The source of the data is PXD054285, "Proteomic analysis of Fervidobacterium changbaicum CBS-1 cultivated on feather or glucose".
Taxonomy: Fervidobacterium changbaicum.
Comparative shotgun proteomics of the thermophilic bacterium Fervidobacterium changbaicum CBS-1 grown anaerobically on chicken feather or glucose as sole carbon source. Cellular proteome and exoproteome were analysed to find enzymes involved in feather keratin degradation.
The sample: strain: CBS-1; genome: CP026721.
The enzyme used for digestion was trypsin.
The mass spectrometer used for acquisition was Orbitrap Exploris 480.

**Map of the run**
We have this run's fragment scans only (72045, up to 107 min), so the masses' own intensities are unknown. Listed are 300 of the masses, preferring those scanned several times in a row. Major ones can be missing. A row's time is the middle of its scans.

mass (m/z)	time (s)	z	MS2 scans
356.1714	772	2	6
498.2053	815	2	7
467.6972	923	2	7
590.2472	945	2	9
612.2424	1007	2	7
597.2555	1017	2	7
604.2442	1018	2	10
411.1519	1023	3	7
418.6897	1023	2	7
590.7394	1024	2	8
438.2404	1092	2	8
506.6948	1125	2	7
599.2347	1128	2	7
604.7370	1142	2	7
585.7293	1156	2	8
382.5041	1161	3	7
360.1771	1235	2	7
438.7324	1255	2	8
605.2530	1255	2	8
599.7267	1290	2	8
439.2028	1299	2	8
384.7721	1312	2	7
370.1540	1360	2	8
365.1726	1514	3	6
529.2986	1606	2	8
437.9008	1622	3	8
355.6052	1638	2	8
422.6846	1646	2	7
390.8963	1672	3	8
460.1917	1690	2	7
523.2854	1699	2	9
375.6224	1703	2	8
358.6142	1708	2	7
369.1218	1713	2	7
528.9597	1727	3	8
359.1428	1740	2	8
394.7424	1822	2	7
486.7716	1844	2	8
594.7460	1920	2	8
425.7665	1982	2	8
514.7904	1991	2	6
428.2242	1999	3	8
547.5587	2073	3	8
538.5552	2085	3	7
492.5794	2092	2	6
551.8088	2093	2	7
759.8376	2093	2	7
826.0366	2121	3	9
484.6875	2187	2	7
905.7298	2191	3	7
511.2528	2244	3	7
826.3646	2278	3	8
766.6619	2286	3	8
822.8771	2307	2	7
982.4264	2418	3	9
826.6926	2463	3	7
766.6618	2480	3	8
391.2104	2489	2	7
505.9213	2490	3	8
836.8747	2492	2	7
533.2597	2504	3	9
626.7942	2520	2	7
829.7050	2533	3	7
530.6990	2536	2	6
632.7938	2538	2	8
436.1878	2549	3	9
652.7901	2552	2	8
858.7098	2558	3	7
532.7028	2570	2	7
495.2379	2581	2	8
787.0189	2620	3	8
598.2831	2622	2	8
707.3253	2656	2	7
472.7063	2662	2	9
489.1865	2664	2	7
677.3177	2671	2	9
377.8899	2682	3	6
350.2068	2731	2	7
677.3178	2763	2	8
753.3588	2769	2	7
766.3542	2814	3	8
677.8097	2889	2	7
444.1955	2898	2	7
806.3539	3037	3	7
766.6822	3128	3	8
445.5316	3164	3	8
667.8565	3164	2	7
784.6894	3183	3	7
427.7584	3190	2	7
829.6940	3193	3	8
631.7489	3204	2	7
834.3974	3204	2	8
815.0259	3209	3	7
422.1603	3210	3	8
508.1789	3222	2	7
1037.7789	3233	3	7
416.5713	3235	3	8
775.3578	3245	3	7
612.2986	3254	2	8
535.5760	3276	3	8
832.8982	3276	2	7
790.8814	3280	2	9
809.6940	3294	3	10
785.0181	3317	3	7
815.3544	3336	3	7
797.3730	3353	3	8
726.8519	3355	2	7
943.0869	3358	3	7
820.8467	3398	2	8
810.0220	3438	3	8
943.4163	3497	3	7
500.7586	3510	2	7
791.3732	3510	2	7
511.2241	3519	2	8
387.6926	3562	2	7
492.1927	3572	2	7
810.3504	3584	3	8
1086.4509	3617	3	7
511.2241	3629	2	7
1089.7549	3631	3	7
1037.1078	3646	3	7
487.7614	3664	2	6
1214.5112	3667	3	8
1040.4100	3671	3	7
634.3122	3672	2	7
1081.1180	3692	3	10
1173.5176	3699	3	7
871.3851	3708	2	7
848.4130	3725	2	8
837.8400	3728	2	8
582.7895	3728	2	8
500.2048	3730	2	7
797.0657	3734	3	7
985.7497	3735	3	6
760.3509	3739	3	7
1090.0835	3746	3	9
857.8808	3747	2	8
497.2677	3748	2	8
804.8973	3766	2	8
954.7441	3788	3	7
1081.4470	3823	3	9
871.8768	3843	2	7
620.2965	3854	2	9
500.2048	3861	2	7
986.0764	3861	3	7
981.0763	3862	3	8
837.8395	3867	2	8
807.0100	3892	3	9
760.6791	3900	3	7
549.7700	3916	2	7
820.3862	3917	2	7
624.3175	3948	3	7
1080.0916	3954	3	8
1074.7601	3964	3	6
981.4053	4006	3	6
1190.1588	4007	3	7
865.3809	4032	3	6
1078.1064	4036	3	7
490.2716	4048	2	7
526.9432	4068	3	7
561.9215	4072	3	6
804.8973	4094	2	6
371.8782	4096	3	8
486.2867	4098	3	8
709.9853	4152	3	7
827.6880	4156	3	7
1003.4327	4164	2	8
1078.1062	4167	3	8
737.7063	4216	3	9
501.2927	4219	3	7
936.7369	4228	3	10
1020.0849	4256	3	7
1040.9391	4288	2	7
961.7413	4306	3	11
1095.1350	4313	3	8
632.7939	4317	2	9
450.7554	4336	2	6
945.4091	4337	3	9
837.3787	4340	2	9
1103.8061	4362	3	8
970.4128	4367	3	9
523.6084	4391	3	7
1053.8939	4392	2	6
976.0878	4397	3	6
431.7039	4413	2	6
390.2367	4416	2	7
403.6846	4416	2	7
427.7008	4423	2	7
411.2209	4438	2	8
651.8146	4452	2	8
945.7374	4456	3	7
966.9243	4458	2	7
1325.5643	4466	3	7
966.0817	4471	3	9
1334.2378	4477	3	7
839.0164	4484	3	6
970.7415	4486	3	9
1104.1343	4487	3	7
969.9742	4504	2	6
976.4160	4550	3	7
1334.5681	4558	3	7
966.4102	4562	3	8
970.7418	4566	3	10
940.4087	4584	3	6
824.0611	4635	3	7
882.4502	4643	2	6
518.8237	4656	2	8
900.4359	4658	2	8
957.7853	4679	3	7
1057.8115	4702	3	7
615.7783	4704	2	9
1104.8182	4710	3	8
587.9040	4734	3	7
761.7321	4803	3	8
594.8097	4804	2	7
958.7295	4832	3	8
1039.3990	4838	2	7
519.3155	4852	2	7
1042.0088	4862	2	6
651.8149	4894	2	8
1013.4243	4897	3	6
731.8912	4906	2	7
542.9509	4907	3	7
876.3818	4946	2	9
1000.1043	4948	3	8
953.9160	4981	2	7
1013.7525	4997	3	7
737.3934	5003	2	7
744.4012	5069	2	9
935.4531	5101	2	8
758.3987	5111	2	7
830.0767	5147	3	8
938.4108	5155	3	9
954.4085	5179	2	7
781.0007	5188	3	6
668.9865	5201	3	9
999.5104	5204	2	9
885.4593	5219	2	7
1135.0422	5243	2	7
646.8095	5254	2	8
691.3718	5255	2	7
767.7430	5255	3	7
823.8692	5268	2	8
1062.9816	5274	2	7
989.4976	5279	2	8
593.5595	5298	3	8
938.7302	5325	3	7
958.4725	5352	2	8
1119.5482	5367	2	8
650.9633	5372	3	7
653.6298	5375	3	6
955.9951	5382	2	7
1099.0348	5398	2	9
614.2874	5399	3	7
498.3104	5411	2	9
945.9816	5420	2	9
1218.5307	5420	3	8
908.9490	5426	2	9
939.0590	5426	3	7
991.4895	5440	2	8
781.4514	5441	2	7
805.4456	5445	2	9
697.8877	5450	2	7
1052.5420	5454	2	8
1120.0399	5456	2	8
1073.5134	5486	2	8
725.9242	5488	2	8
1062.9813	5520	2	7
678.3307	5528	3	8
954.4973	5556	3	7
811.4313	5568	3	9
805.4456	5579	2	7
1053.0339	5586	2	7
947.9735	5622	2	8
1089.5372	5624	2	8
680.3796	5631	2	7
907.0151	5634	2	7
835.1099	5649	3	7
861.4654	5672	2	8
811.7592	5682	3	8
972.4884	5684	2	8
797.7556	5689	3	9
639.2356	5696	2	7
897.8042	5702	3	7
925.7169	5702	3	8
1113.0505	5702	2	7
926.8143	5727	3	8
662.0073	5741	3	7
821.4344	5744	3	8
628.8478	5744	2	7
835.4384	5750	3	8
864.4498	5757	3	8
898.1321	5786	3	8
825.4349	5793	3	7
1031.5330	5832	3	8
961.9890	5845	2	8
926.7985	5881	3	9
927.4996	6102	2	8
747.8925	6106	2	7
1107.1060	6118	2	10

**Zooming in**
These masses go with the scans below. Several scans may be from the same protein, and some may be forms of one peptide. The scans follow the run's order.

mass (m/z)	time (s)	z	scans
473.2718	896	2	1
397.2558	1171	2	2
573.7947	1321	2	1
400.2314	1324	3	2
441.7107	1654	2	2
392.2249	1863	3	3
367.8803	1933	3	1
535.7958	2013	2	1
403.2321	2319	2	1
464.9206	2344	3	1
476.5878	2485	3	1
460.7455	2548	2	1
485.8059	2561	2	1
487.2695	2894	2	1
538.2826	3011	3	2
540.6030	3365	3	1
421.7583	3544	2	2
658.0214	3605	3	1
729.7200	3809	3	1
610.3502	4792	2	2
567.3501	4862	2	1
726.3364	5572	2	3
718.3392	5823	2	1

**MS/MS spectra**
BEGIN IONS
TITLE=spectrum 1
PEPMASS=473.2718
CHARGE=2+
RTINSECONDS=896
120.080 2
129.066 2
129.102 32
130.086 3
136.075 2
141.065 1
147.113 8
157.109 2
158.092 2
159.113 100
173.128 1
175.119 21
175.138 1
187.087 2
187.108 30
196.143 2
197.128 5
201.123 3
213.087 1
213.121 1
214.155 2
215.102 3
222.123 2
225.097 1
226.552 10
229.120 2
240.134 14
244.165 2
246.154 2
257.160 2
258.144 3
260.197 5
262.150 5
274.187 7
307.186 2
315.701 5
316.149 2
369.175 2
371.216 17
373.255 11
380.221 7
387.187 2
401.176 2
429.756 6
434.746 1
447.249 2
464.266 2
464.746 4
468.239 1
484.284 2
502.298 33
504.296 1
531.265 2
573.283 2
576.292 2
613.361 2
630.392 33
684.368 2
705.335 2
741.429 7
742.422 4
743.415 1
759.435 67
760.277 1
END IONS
Best match: SVEKEVVR, probability 0.99
Annotated peaks: 157.109 is y1-H2O | 158.092 is y1-NH3 | 159.113 is a2 | 175.119 is y1 | 187.108 is b2 | 201.123 is int VE-CO | 229.120 is int VE | 240.134 is int EK-H2O | 257.160 is y2-NH3 | 258.144 is int EK | 274.187 is y2 | 307.186 is y5-NH3++ | 315.701 is y5++ | 316.149 is b3 | 369.175 is int EKE-H2O | 371.216 is y6-H2O++ | 373.255 is y3 | 380.221 is y6++ | 387.187 is int EKE | 429.756 is y7++ | 464.266 is precursor-H2O++ | 484.284 is y4-H2O | 502.298 is y4 | 573.283 is b5 | 613.361 is y5-NH3 | 630.392 is y5 | 741.429 is y6-H2O | 759.435 is y6

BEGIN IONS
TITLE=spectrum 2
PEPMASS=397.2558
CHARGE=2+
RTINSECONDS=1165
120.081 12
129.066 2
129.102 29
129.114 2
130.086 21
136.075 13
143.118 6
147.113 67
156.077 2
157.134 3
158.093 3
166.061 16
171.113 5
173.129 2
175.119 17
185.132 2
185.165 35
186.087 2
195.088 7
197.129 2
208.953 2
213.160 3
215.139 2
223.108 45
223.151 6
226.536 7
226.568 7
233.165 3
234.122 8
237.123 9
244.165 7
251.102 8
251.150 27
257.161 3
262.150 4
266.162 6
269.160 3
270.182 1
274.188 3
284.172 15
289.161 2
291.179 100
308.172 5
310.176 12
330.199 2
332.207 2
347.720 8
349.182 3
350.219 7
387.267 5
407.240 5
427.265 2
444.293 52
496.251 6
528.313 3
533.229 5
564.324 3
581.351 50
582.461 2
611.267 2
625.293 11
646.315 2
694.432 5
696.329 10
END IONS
Best match: VIHGIVR, probability 0.90
Annotated peaks: 129.114 is Imm-R | 143.118 is int GI-CO | 158.093 is y1-NH3 | 171.113 is int GI | 175.119 is y1 | 185.165 is a2 | 195.088 is int HG | 213.160 is b2 | 251.150 is int IH | 257.161 is y2-NH3 | 270.182 is int GIV | 274.188 is y2 | 291.179 is y5++ | 308.172 is int IHG | 332.207 is b3-H2O | 347.720 is y6++ | 350.219 is b3 | 387.267 is y3 | 407.240 is b4 | 427.265 is y4-NH3 | 444.293 is y4 | 564.324 is y5-NH3 | 581.351 is y5 | 694.432 is y6

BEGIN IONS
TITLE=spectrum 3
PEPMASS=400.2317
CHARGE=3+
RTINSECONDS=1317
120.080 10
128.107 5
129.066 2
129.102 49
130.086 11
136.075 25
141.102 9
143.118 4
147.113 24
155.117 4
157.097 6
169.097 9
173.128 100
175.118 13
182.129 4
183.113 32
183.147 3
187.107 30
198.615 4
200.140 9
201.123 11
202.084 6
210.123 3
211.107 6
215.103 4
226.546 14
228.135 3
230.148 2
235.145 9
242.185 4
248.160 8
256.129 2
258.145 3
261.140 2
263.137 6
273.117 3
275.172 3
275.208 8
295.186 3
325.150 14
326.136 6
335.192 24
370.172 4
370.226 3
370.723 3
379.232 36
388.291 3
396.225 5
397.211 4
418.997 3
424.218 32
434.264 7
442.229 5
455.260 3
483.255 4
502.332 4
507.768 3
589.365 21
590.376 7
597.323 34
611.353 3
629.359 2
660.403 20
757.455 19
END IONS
Best match: QVDVPASNLKK, probability 0.99
Annotated peaks: 129.102 is y1-H2O | 130.086 is y1-NH3 | 147.113 is y1 | 200.140 is a2 | 210.123 is b2-H2O | 211.107 is b2-NH3 | 228.135 is b2 | 256.129 is int PAS | 273.117 is int ASN | 275.208 is y2 | 295.186 is y5++ | 325.150 is b3-H2O | 326.136 is b3-NH3 | 370.172 is int PASN | 370.226 is y7-H2O++ | 379.232 is y7++ | 388.291 is y3 | 424.218 is b4-H2O | 442.229 is b4 | 483.255 is int PASNL | 502.332 is y4 | 589.365 is y5 | 611.353 is int PASNLK | 660.403 is y6 | 757.455 is y7

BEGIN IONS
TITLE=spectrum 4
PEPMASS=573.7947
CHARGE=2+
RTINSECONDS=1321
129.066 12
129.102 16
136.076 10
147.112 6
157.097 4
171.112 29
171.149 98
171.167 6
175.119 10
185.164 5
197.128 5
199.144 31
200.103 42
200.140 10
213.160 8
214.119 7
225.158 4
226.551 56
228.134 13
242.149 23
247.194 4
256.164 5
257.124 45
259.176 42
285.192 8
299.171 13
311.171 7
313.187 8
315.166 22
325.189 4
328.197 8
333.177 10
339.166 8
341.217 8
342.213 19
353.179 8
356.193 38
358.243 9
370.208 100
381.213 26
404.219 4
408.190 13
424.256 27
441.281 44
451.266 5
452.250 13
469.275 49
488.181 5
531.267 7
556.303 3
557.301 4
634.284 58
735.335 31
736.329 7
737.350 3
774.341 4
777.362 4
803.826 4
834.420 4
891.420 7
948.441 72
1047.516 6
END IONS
Best match: VVGGVTPEC[Carbamidomethyl]TK, probability 0.99
Annotated peaks: 129.102 is y1-H2O | 147.112 is y1 | 171.149 is a2 | 199.144 is b2 | 214.119 is int VGG | 256.164 is b3 | 285.192 is a4 | 313.187 is b4 | 315.166 is int GGVT | 408.190 is y3 | 488.181 is int TPEC[Carbamidomethyl] | 634.284 is y5 | 735.335 is y6 | 891.420 is y8 | 948.441 is y9 | 1047.516 is y10

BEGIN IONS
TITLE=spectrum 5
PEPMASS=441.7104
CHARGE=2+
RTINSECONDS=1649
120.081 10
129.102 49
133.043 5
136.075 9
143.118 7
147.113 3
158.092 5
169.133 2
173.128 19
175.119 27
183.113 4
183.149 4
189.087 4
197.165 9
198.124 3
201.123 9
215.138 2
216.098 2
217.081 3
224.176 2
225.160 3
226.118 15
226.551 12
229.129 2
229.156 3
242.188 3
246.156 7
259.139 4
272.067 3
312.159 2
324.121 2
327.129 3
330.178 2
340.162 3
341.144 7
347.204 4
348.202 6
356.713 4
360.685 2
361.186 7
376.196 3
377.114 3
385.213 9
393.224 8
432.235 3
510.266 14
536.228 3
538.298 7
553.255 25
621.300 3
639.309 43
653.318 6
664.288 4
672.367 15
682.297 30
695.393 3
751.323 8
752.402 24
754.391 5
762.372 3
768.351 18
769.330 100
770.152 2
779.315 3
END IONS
Best match: ISEC[Carbamidomethyl]FAR, probability 0.99
Annotated peaks: 120.081 is Imm-F | 133.043 is Imm-C(cam) | 158.092 is y1-NH3 | 173.128 is a2 | 175.119 is y1 | 183.113 is b2-H2O | 189.087 is int SE-CO | 201.123 is b2 | 217.081 is int SE | 229.129 is y2-NH3 | 246.156 is y2 | 312.159 is b3-H2O | 376.196 is y3-NH3 | 377.114 is int SEC[Carbamidomethyl] | 393.224 is y3 | 536.228 is y4-NH3 | 553.255 is y4 | 664.288 is y5-H2O | 682.297 is y5 | 751.323 is y6-H2O | 769.330 is y6

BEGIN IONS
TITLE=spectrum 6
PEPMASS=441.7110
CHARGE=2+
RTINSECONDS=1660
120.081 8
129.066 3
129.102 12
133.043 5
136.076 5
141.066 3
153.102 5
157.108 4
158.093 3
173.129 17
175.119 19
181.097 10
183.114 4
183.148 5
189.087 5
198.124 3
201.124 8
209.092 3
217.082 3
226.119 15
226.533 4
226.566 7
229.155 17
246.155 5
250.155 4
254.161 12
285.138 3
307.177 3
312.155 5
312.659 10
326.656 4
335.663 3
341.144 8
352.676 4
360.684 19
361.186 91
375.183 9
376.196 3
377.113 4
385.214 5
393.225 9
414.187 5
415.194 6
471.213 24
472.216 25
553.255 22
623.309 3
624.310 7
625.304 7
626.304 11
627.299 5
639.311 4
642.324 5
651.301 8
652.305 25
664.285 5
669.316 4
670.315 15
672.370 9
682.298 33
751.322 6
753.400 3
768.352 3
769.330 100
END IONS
Same precursor as scan 5 and at about the same time. Recurring here: that scan's b2, y1, y2, y3, y4, y5 and y6.
Best match: ISEC[Carbamidomethyl]FAR, probability 0.99
Annotated peaks: 120.081 is Imm-F | 133.043 is Imm-C(cam) | 157.108 is y1-H2O | 158.093 is y1-NH3 | 173.129 is a2 | 175.119 is y1 | 183.114 is b2-H2O | 201.124 is b2 | 246.155 is y2 | 312.155 is b3-H2O | 376.196 is y3-NH3 | 377.113 is int SEC[Carbamidomethyl] | 393.225 is y3 | 553.255 is y4 | 664.285 is y5-H2O | 682.298 is y5 | 751.322 is y6-H2O | 769.330 is y6

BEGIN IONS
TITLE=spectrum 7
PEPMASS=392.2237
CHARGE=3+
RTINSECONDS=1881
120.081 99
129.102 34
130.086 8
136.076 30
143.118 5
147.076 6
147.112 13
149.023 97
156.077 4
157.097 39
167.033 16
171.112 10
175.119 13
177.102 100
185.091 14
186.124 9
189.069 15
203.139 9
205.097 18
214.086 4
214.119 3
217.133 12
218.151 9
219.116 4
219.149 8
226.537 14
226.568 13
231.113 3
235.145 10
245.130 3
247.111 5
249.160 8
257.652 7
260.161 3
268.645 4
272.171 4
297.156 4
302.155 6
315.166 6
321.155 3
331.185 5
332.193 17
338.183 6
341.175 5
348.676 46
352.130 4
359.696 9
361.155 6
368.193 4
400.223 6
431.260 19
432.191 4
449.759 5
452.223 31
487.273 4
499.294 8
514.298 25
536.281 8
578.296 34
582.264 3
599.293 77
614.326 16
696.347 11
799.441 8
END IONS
Best match: IYVGKN[Deamidated]NLPR, probability 0.65; alternatively IYVGKNN[Deamidated]LPR, probability 0.05
Annotated peaks (top candidate): 136.076 is Imm-Y | 175.119 is y1 | 249.160 is a2 | 272.171 is y2 | 400.223 is y7++ | 449.759 is y8++ | 499.294 is y4 | 614.326 is y5 | 799.441 is y7

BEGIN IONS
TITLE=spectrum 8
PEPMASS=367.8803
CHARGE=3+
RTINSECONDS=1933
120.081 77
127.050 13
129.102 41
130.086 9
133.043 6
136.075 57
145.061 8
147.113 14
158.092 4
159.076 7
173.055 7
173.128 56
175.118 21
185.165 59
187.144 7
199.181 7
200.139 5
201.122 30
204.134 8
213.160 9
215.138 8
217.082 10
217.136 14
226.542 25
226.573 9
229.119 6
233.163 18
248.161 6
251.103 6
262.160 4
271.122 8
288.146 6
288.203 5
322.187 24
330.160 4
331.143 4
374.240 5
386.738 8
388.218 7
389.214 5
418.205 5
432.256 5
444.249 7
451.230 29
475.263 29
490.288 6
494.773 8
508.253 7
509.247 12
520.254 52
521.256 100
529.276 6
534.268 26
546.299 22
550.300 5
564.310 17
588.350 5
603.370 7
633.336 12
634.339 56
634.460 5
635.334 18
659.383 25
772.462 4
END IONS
Best match: LTDILNERK, probability 0.90
Annotated peaks: 129.102 is y1-H2O | 130.086 is y1-NH3 | 147.113 is y1 | 187.144 is a2 | 215.138 is b2 | 330.160 is b3 | 386.738 is y6++ | 432.256 is y3 | 444.249 is y7++ | 494.773 is y8++ | 529.276 is y4-NH3 | 546.299 is y4 | 659.383 is y5 | 772.462 is y6

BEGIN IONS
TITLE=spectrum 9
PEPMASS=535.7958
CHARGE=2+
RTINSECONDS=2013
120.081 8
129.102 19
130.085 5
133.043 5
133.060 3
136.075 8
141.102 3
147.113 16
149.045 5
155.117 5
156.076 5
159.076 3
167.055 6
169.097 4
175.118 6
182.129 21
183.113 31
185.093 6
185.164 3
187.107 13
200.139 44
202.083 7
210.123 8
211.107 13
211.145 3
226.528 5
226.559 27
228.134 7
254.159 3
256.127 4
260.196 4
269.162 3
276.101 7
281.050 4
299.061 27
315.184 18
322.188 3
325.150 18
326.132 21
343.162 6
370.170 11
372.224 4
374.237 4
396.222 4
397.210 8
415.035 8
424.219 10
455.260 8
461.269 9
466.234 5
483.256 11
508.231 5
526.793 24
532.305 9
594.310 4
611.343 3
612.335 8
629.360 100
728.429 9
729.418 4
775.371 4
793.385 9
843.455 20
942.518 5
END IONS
Relative to scan 3, this peptide measures about 128.10 Da lighter. Shared peaks include scan 3's b2 and y1. Shifted by that mass: that scan's y3 to 260.196 (y2 here), y4 to 374.237 (y3 here), y5 to 461.269 (y4 here), y6 to 532.305 (y5 here), y7 to 629.360 (y6 here).
Best match: QVDVPASNLK, probability 0.99
Annotated peaks: 129.102 is y1-H2O | 130.085 is y1-NH3 | 141.102 is int PA-CO | 147.113 is y1 | 159.076 is int AS | 169.097 is int PA | 200.139 is a2 | 202.083 is int SN | 210.123 is b2-H2O | 211.107 is b2-NH3 | 228.134 is b2 | 256.127 is int PAS | 260.196 is y2 | 315.184 is y6++ | 325.150 is b3-H2O | 326.132 is b3-NH3 | 343.162 is b3 | 370.170 is int PASN | 374.237 is y3 | 424.219 is b4-H2O | 461.269 is y4 | 483.256 is int PASNL | 526.793 is precursor-H2O++ | 532.305 is y5 | 611.343 is y6-H2O | 612.335 is y6-NH3 | 629.360 is y6 | 728.429 is y7 | 793.385 is b8-H2O | 843.455 is y8 | 942.518 is y9

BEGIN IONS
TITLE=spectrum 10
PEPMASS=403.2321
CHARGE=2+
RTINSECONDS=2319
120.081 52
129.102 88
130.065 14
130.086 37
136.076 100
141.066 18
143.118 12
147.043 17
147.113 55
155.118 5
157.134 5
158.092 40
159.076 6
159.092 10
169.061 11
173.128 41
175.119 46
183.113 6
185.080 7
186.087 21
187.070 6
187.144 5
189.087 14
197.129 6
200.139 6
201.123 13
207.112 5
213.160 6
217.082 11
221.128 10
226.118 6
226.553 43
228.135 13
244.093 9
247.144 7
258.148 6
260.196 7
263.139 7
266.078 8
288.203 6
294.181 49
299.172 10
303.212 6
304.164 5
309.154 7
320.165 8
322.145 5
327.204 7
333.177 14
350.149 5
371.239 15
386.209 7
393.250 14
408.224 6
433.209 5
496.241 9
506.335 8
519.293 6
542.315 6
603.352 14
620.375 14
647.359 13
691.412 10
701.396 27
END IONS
Best match: NANLVFK, probability 0.99
Annotated peaks: 120.081 is Imm-F | 129.102 is y1-H2O | 130.086 is y1-NH3 | 147.113 is y1 | 158.092 is a2 | 169.061 is b2-NH3 | 186.087 is b2 | 294.181 is y2 | 299.172 is int ANL | 327.204 is int NLV | 393.250 is y3 | 506.335 is y4 | 603.352 is y5-NH3 | 620.375 is y5 | 691.412 is y6

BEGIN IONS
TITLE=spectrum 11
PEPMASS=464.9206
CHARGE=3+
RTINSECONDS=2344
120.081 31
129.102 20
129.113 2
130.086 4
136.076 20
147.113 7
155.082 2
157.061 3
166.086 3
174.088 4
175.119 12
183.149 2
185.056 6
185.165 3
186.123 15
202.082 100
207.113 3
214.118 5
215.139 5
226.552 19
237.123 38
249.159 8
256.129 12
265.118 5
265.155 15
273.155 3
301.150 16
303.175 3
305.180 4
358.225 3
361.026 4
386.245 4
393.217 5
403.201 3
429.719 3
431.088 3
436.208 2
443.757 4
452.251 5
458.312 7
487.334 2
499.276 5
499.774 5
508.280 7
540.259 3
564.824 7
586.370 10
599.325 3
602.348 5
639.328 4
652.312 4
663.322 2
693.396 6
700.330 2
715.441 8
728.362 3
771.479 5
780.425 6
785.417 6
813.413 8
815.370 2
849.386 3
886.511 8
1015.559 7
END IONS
Best match: TYIEDGKQGILR, probability 0.99
Annotated peaks: 129.113 is Imm-R | 136.076 is Imm-Y | 175.119 is y1 | 237.123 is a2 | 265.118 is b2 | 301.150 is int DGK | 386.245 is y7++ | 443.757 is y8++ | 458.312 is y4 | 499.276 is y9-H2O++ | 499.774 is y9-NH3++ | 508.280 is y9++ | 564.824 is y10++ | 586.370 is y5 | 771.479 is y7 | 886.511 is y8 | 1015.559 is y9

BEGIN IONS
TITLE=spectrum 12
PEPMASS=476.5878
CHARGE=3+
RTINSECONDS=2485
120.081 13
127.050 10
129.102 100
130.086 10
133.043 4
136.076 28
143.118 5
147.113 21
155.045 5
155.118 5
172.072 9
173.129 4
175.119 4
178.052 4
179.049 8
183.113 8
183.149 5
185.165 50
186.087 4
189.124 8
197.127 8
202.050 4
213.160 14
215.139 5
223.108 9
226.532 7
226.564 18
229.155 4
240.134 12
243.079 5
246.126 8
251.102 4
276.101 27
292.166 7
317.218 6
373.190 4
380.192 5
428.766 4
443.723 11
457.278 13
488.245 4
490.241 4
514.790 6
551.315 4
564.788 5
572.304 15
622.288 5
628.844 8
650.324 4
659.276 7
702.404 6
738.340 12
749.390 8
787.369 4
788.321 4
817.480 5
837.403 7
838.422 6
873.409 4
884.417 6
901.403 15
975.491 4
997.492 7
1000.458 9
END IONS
Best match: GNIDDLRESPALK, probability 0.99
Annotated peaks: 129.102 is y1-H2O | 130.086 is y1-NH3 | 147.113 is y1 | 155.045 is b2-NH3 | 172.072 is b2 | 457.278 is y8++ | 514.790 is y9++ | 572.304 is y10++ | 628.844 is y11++

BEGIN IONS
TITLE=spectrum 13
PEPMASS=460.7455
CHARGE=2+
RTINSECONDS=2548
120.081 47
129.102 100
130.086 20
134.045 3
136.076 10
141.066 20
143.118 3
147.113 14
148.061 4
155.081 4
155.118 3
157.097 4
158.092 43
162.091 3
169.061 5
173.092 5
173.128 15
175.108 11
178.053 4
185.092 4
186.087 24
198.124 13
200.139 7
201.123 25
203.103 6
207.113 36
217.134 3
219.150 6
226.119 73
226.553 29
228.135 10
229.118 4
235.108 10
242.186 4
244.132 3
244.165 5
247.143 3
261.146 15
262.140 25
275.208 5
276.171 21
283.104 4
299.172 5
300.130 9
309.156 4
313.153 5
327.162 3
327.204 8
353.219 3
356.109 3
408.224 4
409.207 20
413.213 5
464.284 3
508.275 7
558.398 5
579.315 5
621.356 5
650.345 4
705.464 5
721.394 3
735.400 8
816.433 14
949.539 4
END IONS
Compared with scan 10, the neutral mass is about 115.03 Da heavier. The peaks in common include scan 10's b2. Moved by the same mass: scan 10's y1 to 262.140 (y2 here), y2 to 409.207 (y3 here), y3 to 508.275 (y4 here), y4 to 621.356 (y5 here), y5 to 735.400 (y6 here).
Best match: NANLVFKD, probability 0.99
Annotated peaks: 120.081 is Imm-F | 134.045 is y1 | 158.092 is a2 | 169.061 is b2-NH3 | 186.087 is b2 | 244.132 is y2-H2O | 262.140 is y2 | 283.104 is b3-NH3 | 299.172 is int ANL | 300.130 is b3 | 327.204 is int NLV | 409.207 is y3 | 413.213 is b4 | 508.275 is y4 | 621.356 is y5 | 735.400 is y6

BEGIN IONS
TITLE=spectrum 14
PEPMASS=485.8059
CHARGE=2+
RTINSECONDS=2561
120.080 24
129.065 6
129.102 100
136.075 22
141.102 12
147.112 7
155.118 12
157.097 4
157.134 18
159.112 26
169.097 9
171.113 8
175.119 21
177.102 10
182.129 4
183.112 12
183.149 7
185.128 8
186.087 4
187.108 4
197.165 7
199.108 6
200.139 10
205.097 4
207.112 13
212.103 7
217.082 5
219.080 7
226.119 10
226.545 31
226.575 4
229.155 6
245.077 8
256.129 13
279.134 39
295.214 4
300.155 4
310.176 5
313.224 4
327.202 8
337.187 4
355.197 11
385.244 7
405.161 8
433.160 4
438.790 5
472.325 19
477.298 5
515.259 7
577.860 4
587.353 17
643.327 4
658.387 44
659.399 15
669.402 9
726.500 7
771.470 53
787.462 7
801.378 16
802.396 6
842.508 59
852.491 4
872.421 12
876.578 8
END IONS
Best match: KAIADILAR, probability 0.99
Annotated peaks: 175.119 is y1 | 182.129 is b2-H2O | 183.112 is b2-NH3 | 200.139 is b2 | 295.214 is b3-H2O | 300.155 is int IAD | 313.224 is b3 | 472.325 is y4 | 587.353 is y5 | 658.387 is y6 | 771.470 is y7 | 842.508 is y8

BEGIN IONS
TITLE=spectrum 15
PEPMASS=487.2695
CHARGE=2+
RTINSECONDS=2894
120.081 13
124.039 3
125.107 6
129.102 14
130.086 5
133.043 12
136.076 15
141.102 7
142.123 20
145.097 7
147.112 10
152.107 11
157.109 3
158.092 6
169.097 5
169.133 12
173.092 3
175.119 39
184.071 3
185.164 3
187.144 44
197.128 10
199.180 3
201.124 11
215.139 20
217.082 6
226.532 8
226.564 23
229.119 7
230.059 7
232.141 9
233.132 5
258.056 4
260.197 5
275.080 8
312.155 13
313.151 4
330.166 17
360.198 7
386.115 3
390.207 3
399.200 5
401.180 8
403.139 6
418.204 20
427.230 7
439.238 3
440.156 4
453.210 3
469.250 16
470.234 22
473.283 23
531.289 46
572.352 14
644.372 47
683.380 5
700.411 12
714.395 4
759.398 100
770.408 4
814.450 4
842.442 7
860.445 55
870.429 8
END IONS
Compared with scan 8, this peptide measures about 128.09 Da lighter. Recurring here: scan 8's b2 and b3. Shifted by that mass: scan 8's y4 to 418.204 (y3 here), y5 to 531.289 (y4 here), y6 to 644.372 (y5 here).
Best match: LTDILNER, probability 0.99
Annotated peaks: 157.109 is y1-H2O | 158.092 is y1-NH3 | 175.119 is y1 | 187.144 is a2 | 197.128 is b2-H2O | 201.124 is int DI-CO | 215.139 is b2 | 217.082 is int TD | 229.119 is int DI | 312.155 is b3-H2O | 330.166 is b3 | 401.180 is y3-NH3 | 418.204 is y3 | 531.289 is y4 | 644.372 is y5 | 759.398 is y6 | 842.442 is y7-H2O | 860.445 is y7

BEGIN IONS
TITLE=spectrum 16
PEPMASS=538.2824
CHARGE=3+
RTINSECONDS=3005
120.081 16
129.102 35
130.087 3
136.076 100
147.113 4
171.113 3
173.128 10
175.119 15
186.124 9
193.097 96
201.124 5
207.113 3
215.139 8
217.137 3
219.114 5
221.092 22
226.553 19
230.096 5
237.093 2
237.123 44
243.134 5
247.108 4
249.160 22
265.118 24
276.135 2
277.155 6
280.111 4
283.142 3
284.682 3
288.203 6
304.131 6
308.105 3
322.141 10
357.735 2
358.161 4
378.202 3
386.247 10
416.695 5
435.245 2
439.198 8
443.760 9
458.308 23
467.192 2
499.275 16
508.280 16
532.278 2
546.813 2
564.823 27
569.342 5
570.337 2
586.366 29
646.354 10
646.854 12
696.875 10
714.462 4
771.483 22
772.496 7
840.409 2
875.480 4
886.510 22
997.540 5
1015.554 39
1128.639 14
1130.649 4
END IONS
Against scan 11, the neutral mass is about 220.09 Da heavier. Recurring here: that scan's y5, y7, y7++, y8, y8++, y9, y9++ and y10++.
Best match: GYTYIEDGKQGILR, probability 0.99
Annotated peaks: 136.076 is Imm-Y | 171.113 is int GI | 175.119 is y1 | 186.124 is int GK | 193.097 is a2 | 215.139 is int IE-CO | 221.092 is b2 | 237.123 is int YT-CO | 243.134 is int IE | 247.108 is int YT-H2O | 249.160 is int YI-CO | 265.118 is int YT | 277.155 is int YI | 288.203 is y2 | 304.131 is b3-H2O | 322.141 is b3 | 357.735 is y6++ | 358.161 is int IED | 378.202 is int TYI | 386.247 is y7++ | 435.245 is y8-NH3++ | 443.760 is y8++ | 458.308 is y4 | 467.192 is b4-H2O | 499.275 is y9-H2O++ | 508.280 is y9++ | 532.278 is precursor-H2O+++ | 564.823 is y10++ | 569.342 is y5-NH3 | 586.366 is y5 | 646.354 is y11++ | 646.854 is y11++ M+1 | 696.875 is y12++ | 714.462 is y6 | 771.483 is y7 | 886.510 is y8 | 997.540 is y9-H2O | 1015.554 is y9 | 1128.639 is y10

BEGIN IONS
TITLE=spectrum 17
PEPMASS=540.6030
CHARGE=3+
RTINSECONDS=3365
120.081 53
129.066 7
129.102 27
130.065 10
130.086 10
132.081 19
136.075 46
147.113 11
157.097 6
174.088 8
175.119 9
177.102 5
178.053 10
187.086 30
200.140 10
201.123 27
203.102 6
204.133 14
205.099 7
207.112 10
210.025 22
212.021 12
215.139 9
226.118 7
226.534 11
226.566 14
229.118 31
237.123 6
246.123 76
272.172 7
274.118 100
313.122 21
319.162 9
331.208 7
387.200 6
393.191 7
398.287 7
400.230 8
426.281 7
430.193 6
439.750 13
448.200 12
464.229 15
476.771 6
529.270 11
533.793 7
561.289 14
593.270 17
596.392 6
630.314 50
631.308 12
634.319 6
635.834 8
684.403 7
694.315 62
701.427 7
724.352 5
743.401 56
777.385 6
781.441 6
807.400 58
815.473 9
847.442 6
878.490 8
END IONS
Best match: EGFIKGYTYIEDGK, probability 0.90
Annotated peaks: 120.081 is Imm-F | 129.102 is y1-H2O | 130.086 is y1-NH3 | 136.075 is Imm-Y | 147.113 is y1 | 204.133 is y2 | 319.162 is y3 | 430.193 is y4-H2O | 448.200 is y4 | 561.289 is y5 | 724.352 is y6 | 777.385 is b7-H2O | 807.400 is y7-H2O

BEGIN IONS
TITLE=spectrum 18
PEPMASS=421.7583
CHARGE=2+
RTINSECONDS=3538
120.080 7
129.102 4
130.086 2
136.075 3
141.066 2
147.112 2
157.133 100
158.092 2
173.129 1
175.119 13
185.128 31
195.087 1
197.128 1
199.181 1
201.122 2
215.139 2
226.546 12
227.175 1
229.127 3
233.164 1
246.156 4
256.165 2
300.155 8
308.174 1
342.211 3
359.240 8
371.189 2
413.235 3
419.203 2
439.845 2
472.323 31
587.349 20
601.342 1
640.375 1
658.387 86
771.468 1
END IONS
Compared with scan 14, the neutral mass is about 128.10 Da lighter. Shared peaks include that scan's y1, y4, y5, y6 and y7. Moved by the same mass: that scan's b3 to 185.128 (b2 here).
Best match: AIADILAR, probability 0.99
Annotated peaks: 157.133 is a2 | 158.092 is y1-NH3 | 175.119 is y1 | 185.128 is b2 | 199.181 is int IL-CO | 227.175 is int IL | 229.127 is y2-NH3 | 246.156 is y2 | 256.165 is b3 | 300.155 is int IAD | 342.211 is y3-NH3 | 359.240 is y3 | 371.189 is b4 | 472.323 is y4 | 587.349 is y5 | 640.375 is y6-H2O | 658.387 is y6 | 771.468 is y7

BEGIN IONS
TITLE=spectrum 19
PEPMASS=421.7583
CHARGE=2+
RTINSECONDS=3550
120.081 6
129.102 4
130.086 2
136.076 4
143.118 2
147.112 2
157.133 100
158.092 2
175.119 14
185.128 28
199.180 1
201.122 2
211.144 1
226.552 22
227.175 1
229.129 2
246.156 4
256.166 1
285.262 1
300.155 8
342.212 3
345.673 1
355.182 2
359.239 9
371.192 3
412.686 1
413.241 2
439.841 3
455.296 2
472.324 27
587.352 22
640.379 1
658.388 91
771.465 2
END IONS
The same precursor as scan 18 and at about the same time. Shared peaks include that scan's b4, y1, y2, y3, y4, y5, y6 and y7.
Best match: AIADILAR, probability 0.99
Annotated peaks: 157.133 is a2 | 158.092 is y1-NH3 | 175.119 is y1 | 185.128 is b2 | 199.180 is int IL-CO | 227.175 is int IL | 229.129 is y2-NH3 | 246.156 is y2 | 256.166 is b3 | 300.155 is int IAD | 342.212 is y3-NH3 | 359.239 is y3 | 371.192 is b4 | 413.241 is precursor-NH3++ | 455.296 is y4-NH3 | 472.324 is y4 | 587.352 is y5 | 640.379 is y6-H2O | 658.388 is y6 | 771.465 is y7

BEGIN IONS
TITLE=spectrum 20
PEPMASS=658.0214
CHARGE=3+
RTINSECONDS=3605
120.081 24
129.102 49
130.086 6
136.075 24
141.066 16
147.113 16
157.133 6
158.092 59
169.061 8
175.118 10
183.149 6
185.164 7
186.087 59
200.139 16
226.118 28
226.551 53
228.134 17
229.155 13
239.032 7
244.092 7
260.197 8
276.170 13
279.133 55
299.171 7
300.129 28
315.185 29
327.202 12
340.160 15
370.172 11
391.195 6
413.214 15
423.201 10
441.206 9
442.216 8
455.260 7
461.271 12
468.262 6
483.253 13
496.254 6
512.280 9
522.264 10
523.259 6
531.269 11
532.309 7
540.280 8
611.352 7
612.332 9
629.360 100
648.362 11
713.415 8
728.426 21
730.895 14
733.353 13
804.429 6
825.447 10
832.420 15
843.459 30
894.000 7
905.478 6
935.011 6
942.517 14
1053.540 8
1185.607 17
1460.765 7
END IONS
Against scan 9, this peptide measures about 901.47 Da heavier. Recurring here: scan 9's y2, y4, y5, y6, y6++, y7, y8 and y9.
Best match: NANLVFKDQVDVPASNLK, probability 0.99
Annotated peaks: 120.081 is Imm-F | 129.102 is y1-H2O | 130.086 is y1-NH3 | 147.113 is y1 | 158.092 is a2 | 169.061 is b2-NH3 | 186.087 is b2 | 200.139 is int NL-CO | 228.134 is int NL | 244.092 is int DQ | 260.197 is y2 | 276.170 is int FK | 299.171 is int ANL | 300.129 is b3 | 315.185 is y6++ | 327.202 is int NLV | 370.172 is int PASN | 391.195 is int FKD | 413.214 is b4 | 461.271 is y4 | 483.253 is int PASNL | 512.280 is b5 | 532.309 is y5 | 611.352 is y6-H2O | 612.332 is y6-NH3 | 629.360 is y6 | 648.362 is y12-H2O++ | 728.426 is y7 | 730.895 is y13++ | 825.447 is y8-H2O | 843.459 is y8 | 894.000 is y16++ | 942.517 is y9 | 1053.540 is y10-NH3 | 1185.607 is y11 | 1460.765 is y13

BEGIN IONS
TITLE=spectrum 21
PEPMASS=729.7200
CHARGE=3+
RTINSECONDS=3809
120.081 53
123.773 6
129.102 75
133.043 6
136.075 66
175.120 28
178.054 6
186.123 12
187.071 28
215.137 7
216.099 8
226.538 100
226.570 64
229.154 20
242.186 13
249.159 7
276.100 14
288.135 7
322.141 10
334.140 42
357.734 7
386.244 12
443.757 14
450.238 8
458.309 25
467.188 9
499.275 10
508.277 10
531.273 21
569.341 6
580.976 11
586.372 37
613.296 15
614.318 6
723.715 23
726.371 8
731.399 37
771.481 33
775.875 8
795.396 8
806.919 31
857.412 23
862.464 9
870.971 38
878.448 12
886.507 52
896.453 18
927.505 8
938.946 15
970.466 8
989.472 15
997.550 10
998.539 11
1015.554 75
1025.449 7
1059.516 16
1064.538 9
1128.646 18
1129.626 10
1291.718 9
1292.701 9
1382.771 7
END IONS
Against scan 17, this peptide measures about 567.35 Da heavier. Moved by the same mass: that scan's y2 to 771.481 (y7 here), y3 to 886.507 (y8 here), y4 to 1015.554 (y9 here), y5 to 1128.646 (y10 here), y6 to 1291.718 (y11 here).
Best match: EGFIKGYTYIEDGKQGILR, probability 0.99
Annotated peaks: 120.081 is Imm-F | 136.075 is Imm-Y | 175.120 is y1 | 186.123 is int KG | 187.071 is b2 | 242.186 is int IK | 322.141 is int GYT | 334.140 is b3 | 357.734 is y6++ | 386.244 is y7++ | 443.757 is y8++ | 450.238 is int KGYT | 458.309 is y4 | 499.275 is y9-H2O++ | 508.277 is y9++ | 569.341 is y5-NH3 | 586.372 is y5 | 614.318 is b6-H2O | 723.715 is precursor-H2O+++ | 771.481 is y7 | 795.396 is b7 | 806.919 is y14++ | 862.464 is y15-NH3++ | 870.971 is y15++ | 878.448 is b8-H2O | 886.507 is y8 | 896.453 is b8 | 927.505 is y16++ | 997.550 is y9-H2O | 998.539 is y9-NH3 | 1015.554 is y9 | 1059.516 is b9 | 1128.646 is y10 | 1291.718 is y11

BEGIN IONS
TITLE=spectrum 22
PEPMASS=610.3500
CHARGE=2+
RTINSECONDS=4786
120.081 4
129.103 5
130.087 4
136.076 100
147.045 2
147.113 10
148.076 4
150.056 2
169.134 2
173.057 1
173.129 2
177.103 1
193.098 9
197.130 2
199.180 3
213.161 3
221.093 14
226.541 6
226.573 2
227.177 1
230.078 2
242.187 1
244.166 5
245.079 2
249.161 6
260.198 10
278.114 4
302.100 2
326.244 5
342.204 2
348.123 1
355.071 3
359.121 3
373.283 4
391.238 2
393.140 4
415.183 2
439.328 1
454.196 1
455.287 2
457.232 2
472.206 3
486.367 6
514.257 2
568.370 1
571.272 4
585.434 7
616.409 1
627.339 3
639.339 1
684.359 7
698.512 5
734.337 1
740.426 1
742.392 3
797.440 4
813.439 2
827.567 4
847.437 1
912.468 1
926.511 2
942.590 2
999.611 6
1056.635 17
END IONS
Best match: YGGDEIVLIIK, probability 0.99
Annotated peaks: 129.103 is y1-H2O | 130.087 is y1-NH3 | 136.076 is Imm-Y | 147.113 is y1 | 173.057 is int GD | 193.098 is a2 | 199.180 is int LI-CO | 213.161 is int IV | 221.093 is b2 | 227.177 is int LI | 230.078 is int GGD | 242.187 is y2-H2O | 245.079 is int DE | 260.198 is y2 | 278.114 is b3 | 302.100 is int GDE | 326.244 is int IVL | 342.204 is int EIV | 359.121 is int GGDE | 373.283 is y3 | 393.140 is b4 | 415.183 is int GDEI | 439.328 is int IVLI | 455.287 is int EIVL | 457.232 is int DEIV | 486.367 is y4 | 585.434 is y5 | 698.512 is y6 | 734.337 is b7 | 827.567 is y7 | 942.590 is y8 | 999.611 is y9 | 1056.635 is y10

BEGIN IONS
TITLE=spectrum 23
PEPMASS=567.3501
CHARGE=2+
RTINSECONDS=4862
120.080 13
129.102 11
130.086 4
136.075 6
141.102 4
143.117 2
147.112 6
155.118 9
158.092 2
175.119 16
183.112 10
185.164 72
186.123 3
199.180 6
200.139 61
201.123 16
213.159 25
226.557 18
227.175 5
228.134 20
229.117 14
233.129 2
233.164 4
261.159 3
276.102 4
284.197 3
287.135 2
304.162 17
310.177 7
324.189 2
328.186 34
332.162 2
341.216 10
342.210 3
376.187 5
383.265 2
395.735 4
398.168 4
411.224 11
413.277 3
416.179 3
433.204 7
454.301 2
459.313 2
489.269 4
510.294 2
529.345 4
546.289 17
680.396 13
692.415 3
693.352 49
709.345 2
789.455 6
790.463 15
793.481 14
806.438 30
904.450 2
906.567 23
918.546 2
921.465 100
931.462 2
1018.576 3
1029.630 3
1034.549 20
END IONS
Best match: NILLLGVTYK, probability 0.99
Annotated peaks: 129.102 is y1-H2O | 130.086 is y1-NH3 | 136.075 is Imm-Y | 147.112 is y1 | 200.139 is a2 | 228.134 is b2 | 284.197 is int LLG | 310.177 is y2 | 324.189 is b3-NH3 | 341.216 is b3 | 383.265 is int LLGV | 411.224 is y3 | 454.301 is b4 | 510.294 is y4 | 680.396 is y6 | 793.481 is y7 | 906.567 is y8
Likely also present: VLDIFLEER [z=2] - 175.119 is y1 | 213.159 is b2 | 304.162 is y2 | 328.186 is b3 | 433.204 is y3 | 546.289 is y4 | 693.352 is y5 | 806.438 is y6 | 921.465 is y7 | 1034.549 is y8

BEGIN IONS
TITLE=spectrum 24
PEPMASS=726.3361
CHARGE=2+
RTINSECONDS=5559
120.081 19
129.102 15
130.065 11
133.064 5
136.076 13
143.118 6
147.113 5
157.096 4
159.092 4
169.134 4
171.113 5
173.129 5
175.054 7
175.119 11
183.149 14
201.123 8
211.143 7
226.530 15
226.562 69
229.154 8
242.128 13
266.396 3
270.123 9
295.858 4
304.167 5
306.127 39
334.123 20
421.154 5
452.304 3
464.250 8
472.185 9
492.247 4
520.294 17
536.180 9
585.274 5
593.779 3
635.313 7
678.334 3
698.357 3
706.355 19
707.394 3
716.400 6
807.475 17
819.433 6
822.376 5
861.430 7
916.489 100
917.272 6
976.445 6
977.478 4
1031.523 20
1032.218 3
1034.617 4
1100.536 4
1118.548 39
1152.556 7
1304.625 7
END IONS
Best match: M[Oxidation]WSDPIADMLTR, probability 0.99
Annotated peaks: 159.092 is Imm-W | 175.119 is y1 | 183.149 is int PI-CO | 211.143 is int PI | 270.123 is b2-CH4SO | 306.127 is a2 | 334.123 is b2 | 421.154 is b3 | 472.185 is b4-CH4SO | 520.294 is y4 | 536.180 is b4 | 635.313 is y5 | 706.355 is y6 | 819.433 is y7 | 916.489 is y8 | 1031.523 is y9 | 1100.536 is y10-H2O | 1118.548 is y10 | 1304.625 is y11

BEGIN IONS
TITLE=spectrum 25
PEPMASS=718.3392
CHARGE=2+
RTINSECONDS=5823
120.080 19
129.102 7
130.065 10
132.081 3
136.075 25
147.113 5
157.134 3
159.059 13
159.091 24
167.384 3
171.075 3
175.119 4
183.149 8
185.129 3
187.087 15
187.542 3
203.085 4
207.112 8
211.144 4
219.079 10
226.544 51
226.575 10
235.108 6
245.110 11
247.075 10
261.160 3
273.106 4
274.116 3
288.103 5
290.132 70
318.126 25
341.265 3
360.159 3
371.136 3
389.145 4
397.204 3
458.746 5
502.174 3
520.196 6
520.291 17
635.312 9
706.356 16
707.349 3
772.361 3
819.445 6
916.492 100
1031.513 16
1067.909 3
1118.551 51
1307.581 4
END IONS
Compared with scan 24, this peptide measures about 15.99 Da lighter. Recurring here: scan 24's y1, y4, y5, y6, y7, y8, y9 and y10. Shifted by that mass: that scan's b2 to 318.126, b4 to 520.196.
Best match: MWSDPIADMLTR, probability 0.99
Annotated peaks: 157.134 is int IA-CO | 159.091 is Imm-W | 175.119 is y1 | 183.149 is int PI-CO | 185.129 is int IA | 211.144 is int PI | 219.079 is int DM-CO | 247.075 is int DM | 274.116 is int WS | 290.132 is a2 | 318.126 is b2 | 360.159 is int DML | 371.136 is int WSD-H2O | 389.145 is int WSD | 458.746 is y8++ | 502.174 is b4-H2O | 520.196 is b4 | 520.291 is y4 | 635.312 is y5 | 706.356 is y6 | 819.445 is y7 | 916.492 is y8 | 1031.513 is y9 | 1118.551 is y10

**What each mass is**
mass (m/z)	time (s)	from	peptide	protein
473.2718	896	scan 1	SVEKEVVR	Diguanylate cyclase (A0ABX5QQU9)
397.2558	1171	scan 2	VIHGIVR	rpsH
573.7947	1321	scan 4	VVGGVTPEC[Carbamidomethyl]TK	Nucleotide sugar dehydrogenase (A0ABX5QT96)
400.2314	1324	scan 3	QVDVPASNLKK	rpsH
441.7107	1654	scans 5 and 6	ISEC[Carbamidomethyl]FAR	Diguanylate cyclase (A0ABX5QQU9)
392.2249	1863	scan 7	IYVGKN[Deamidated]NLPR (uncertain)	rpsH, if the peptide is right
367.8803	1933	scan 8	LTDILNERK	Nucleotide sugar dehydrogenase (A0ABX5QT96)
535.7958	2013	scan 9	QVDVPASNLK	rpsH
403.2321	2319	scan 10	NANLVFK	rpsH
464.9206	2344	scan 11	TYIEDGKQGILR	rpsH
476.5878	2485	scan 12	GNIDDLRESPALK	Nucleotide sugar dehydrogenase (A0ABX5QT96)
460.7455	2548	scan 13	NANLVFKD	rpsH
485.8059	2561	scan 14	KAIADILAR	rpsH
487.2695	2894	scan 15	LTDILNER	Nucleotide sugar dehydrogenase (A0ABX5QT96)
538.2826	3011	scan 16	GYTYIEDGKQGILR	rpsH
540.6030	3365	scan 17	EGFIKGYTYIEDGK	rpsH
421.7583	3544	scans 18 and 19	AIADILAR	rpsH
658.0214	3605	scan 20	NANLVFKDQVDVPASNLK	rpsH
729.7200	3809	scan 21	EGFIKGYTYIEDGKQGILR	rpsH
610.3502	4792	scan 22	YGGDEIVLIIK	Diguanylate cyclase (A0ABX5QQU9)
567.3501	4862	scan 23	NILLLGVTYK	Nucleotide sugar dehydrogenase (A0ABX5QT96)
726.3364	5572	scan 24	M[Oxidation]WSDPIADMLTR	rpsH
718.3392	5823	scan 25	MWSDPIADMLTR	rpsH

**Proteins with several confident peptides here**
- Scans 1, 5, 6 and 22: 3 peptides of Diguanylate cyclase (CBS1_03215, A0ABX5QQU9). These scans cover residues 702-720 and 726-732 of its 774 residues.
- Scans 2, 3, 9, 10, 11, 13, 14, 16, 17, 18, 19, 20, 21, 24 and 25: 13 peptides of Small ribosomal subunit protein uS8 (rpsH, A0ABX5QRI2). These scans cover residues 1-12, 15-60 and 75-81 of its 134 residues. Scan 7 may belong here too.
- Scans 4, 8, 12, 15 and 23: 5 peptides of Nucleotide sugar dehydrogenase (CBS1_08435, A0ABX5QT96). These scans cover residues 179-189, 311-319 and 326-348 of its 432 residues.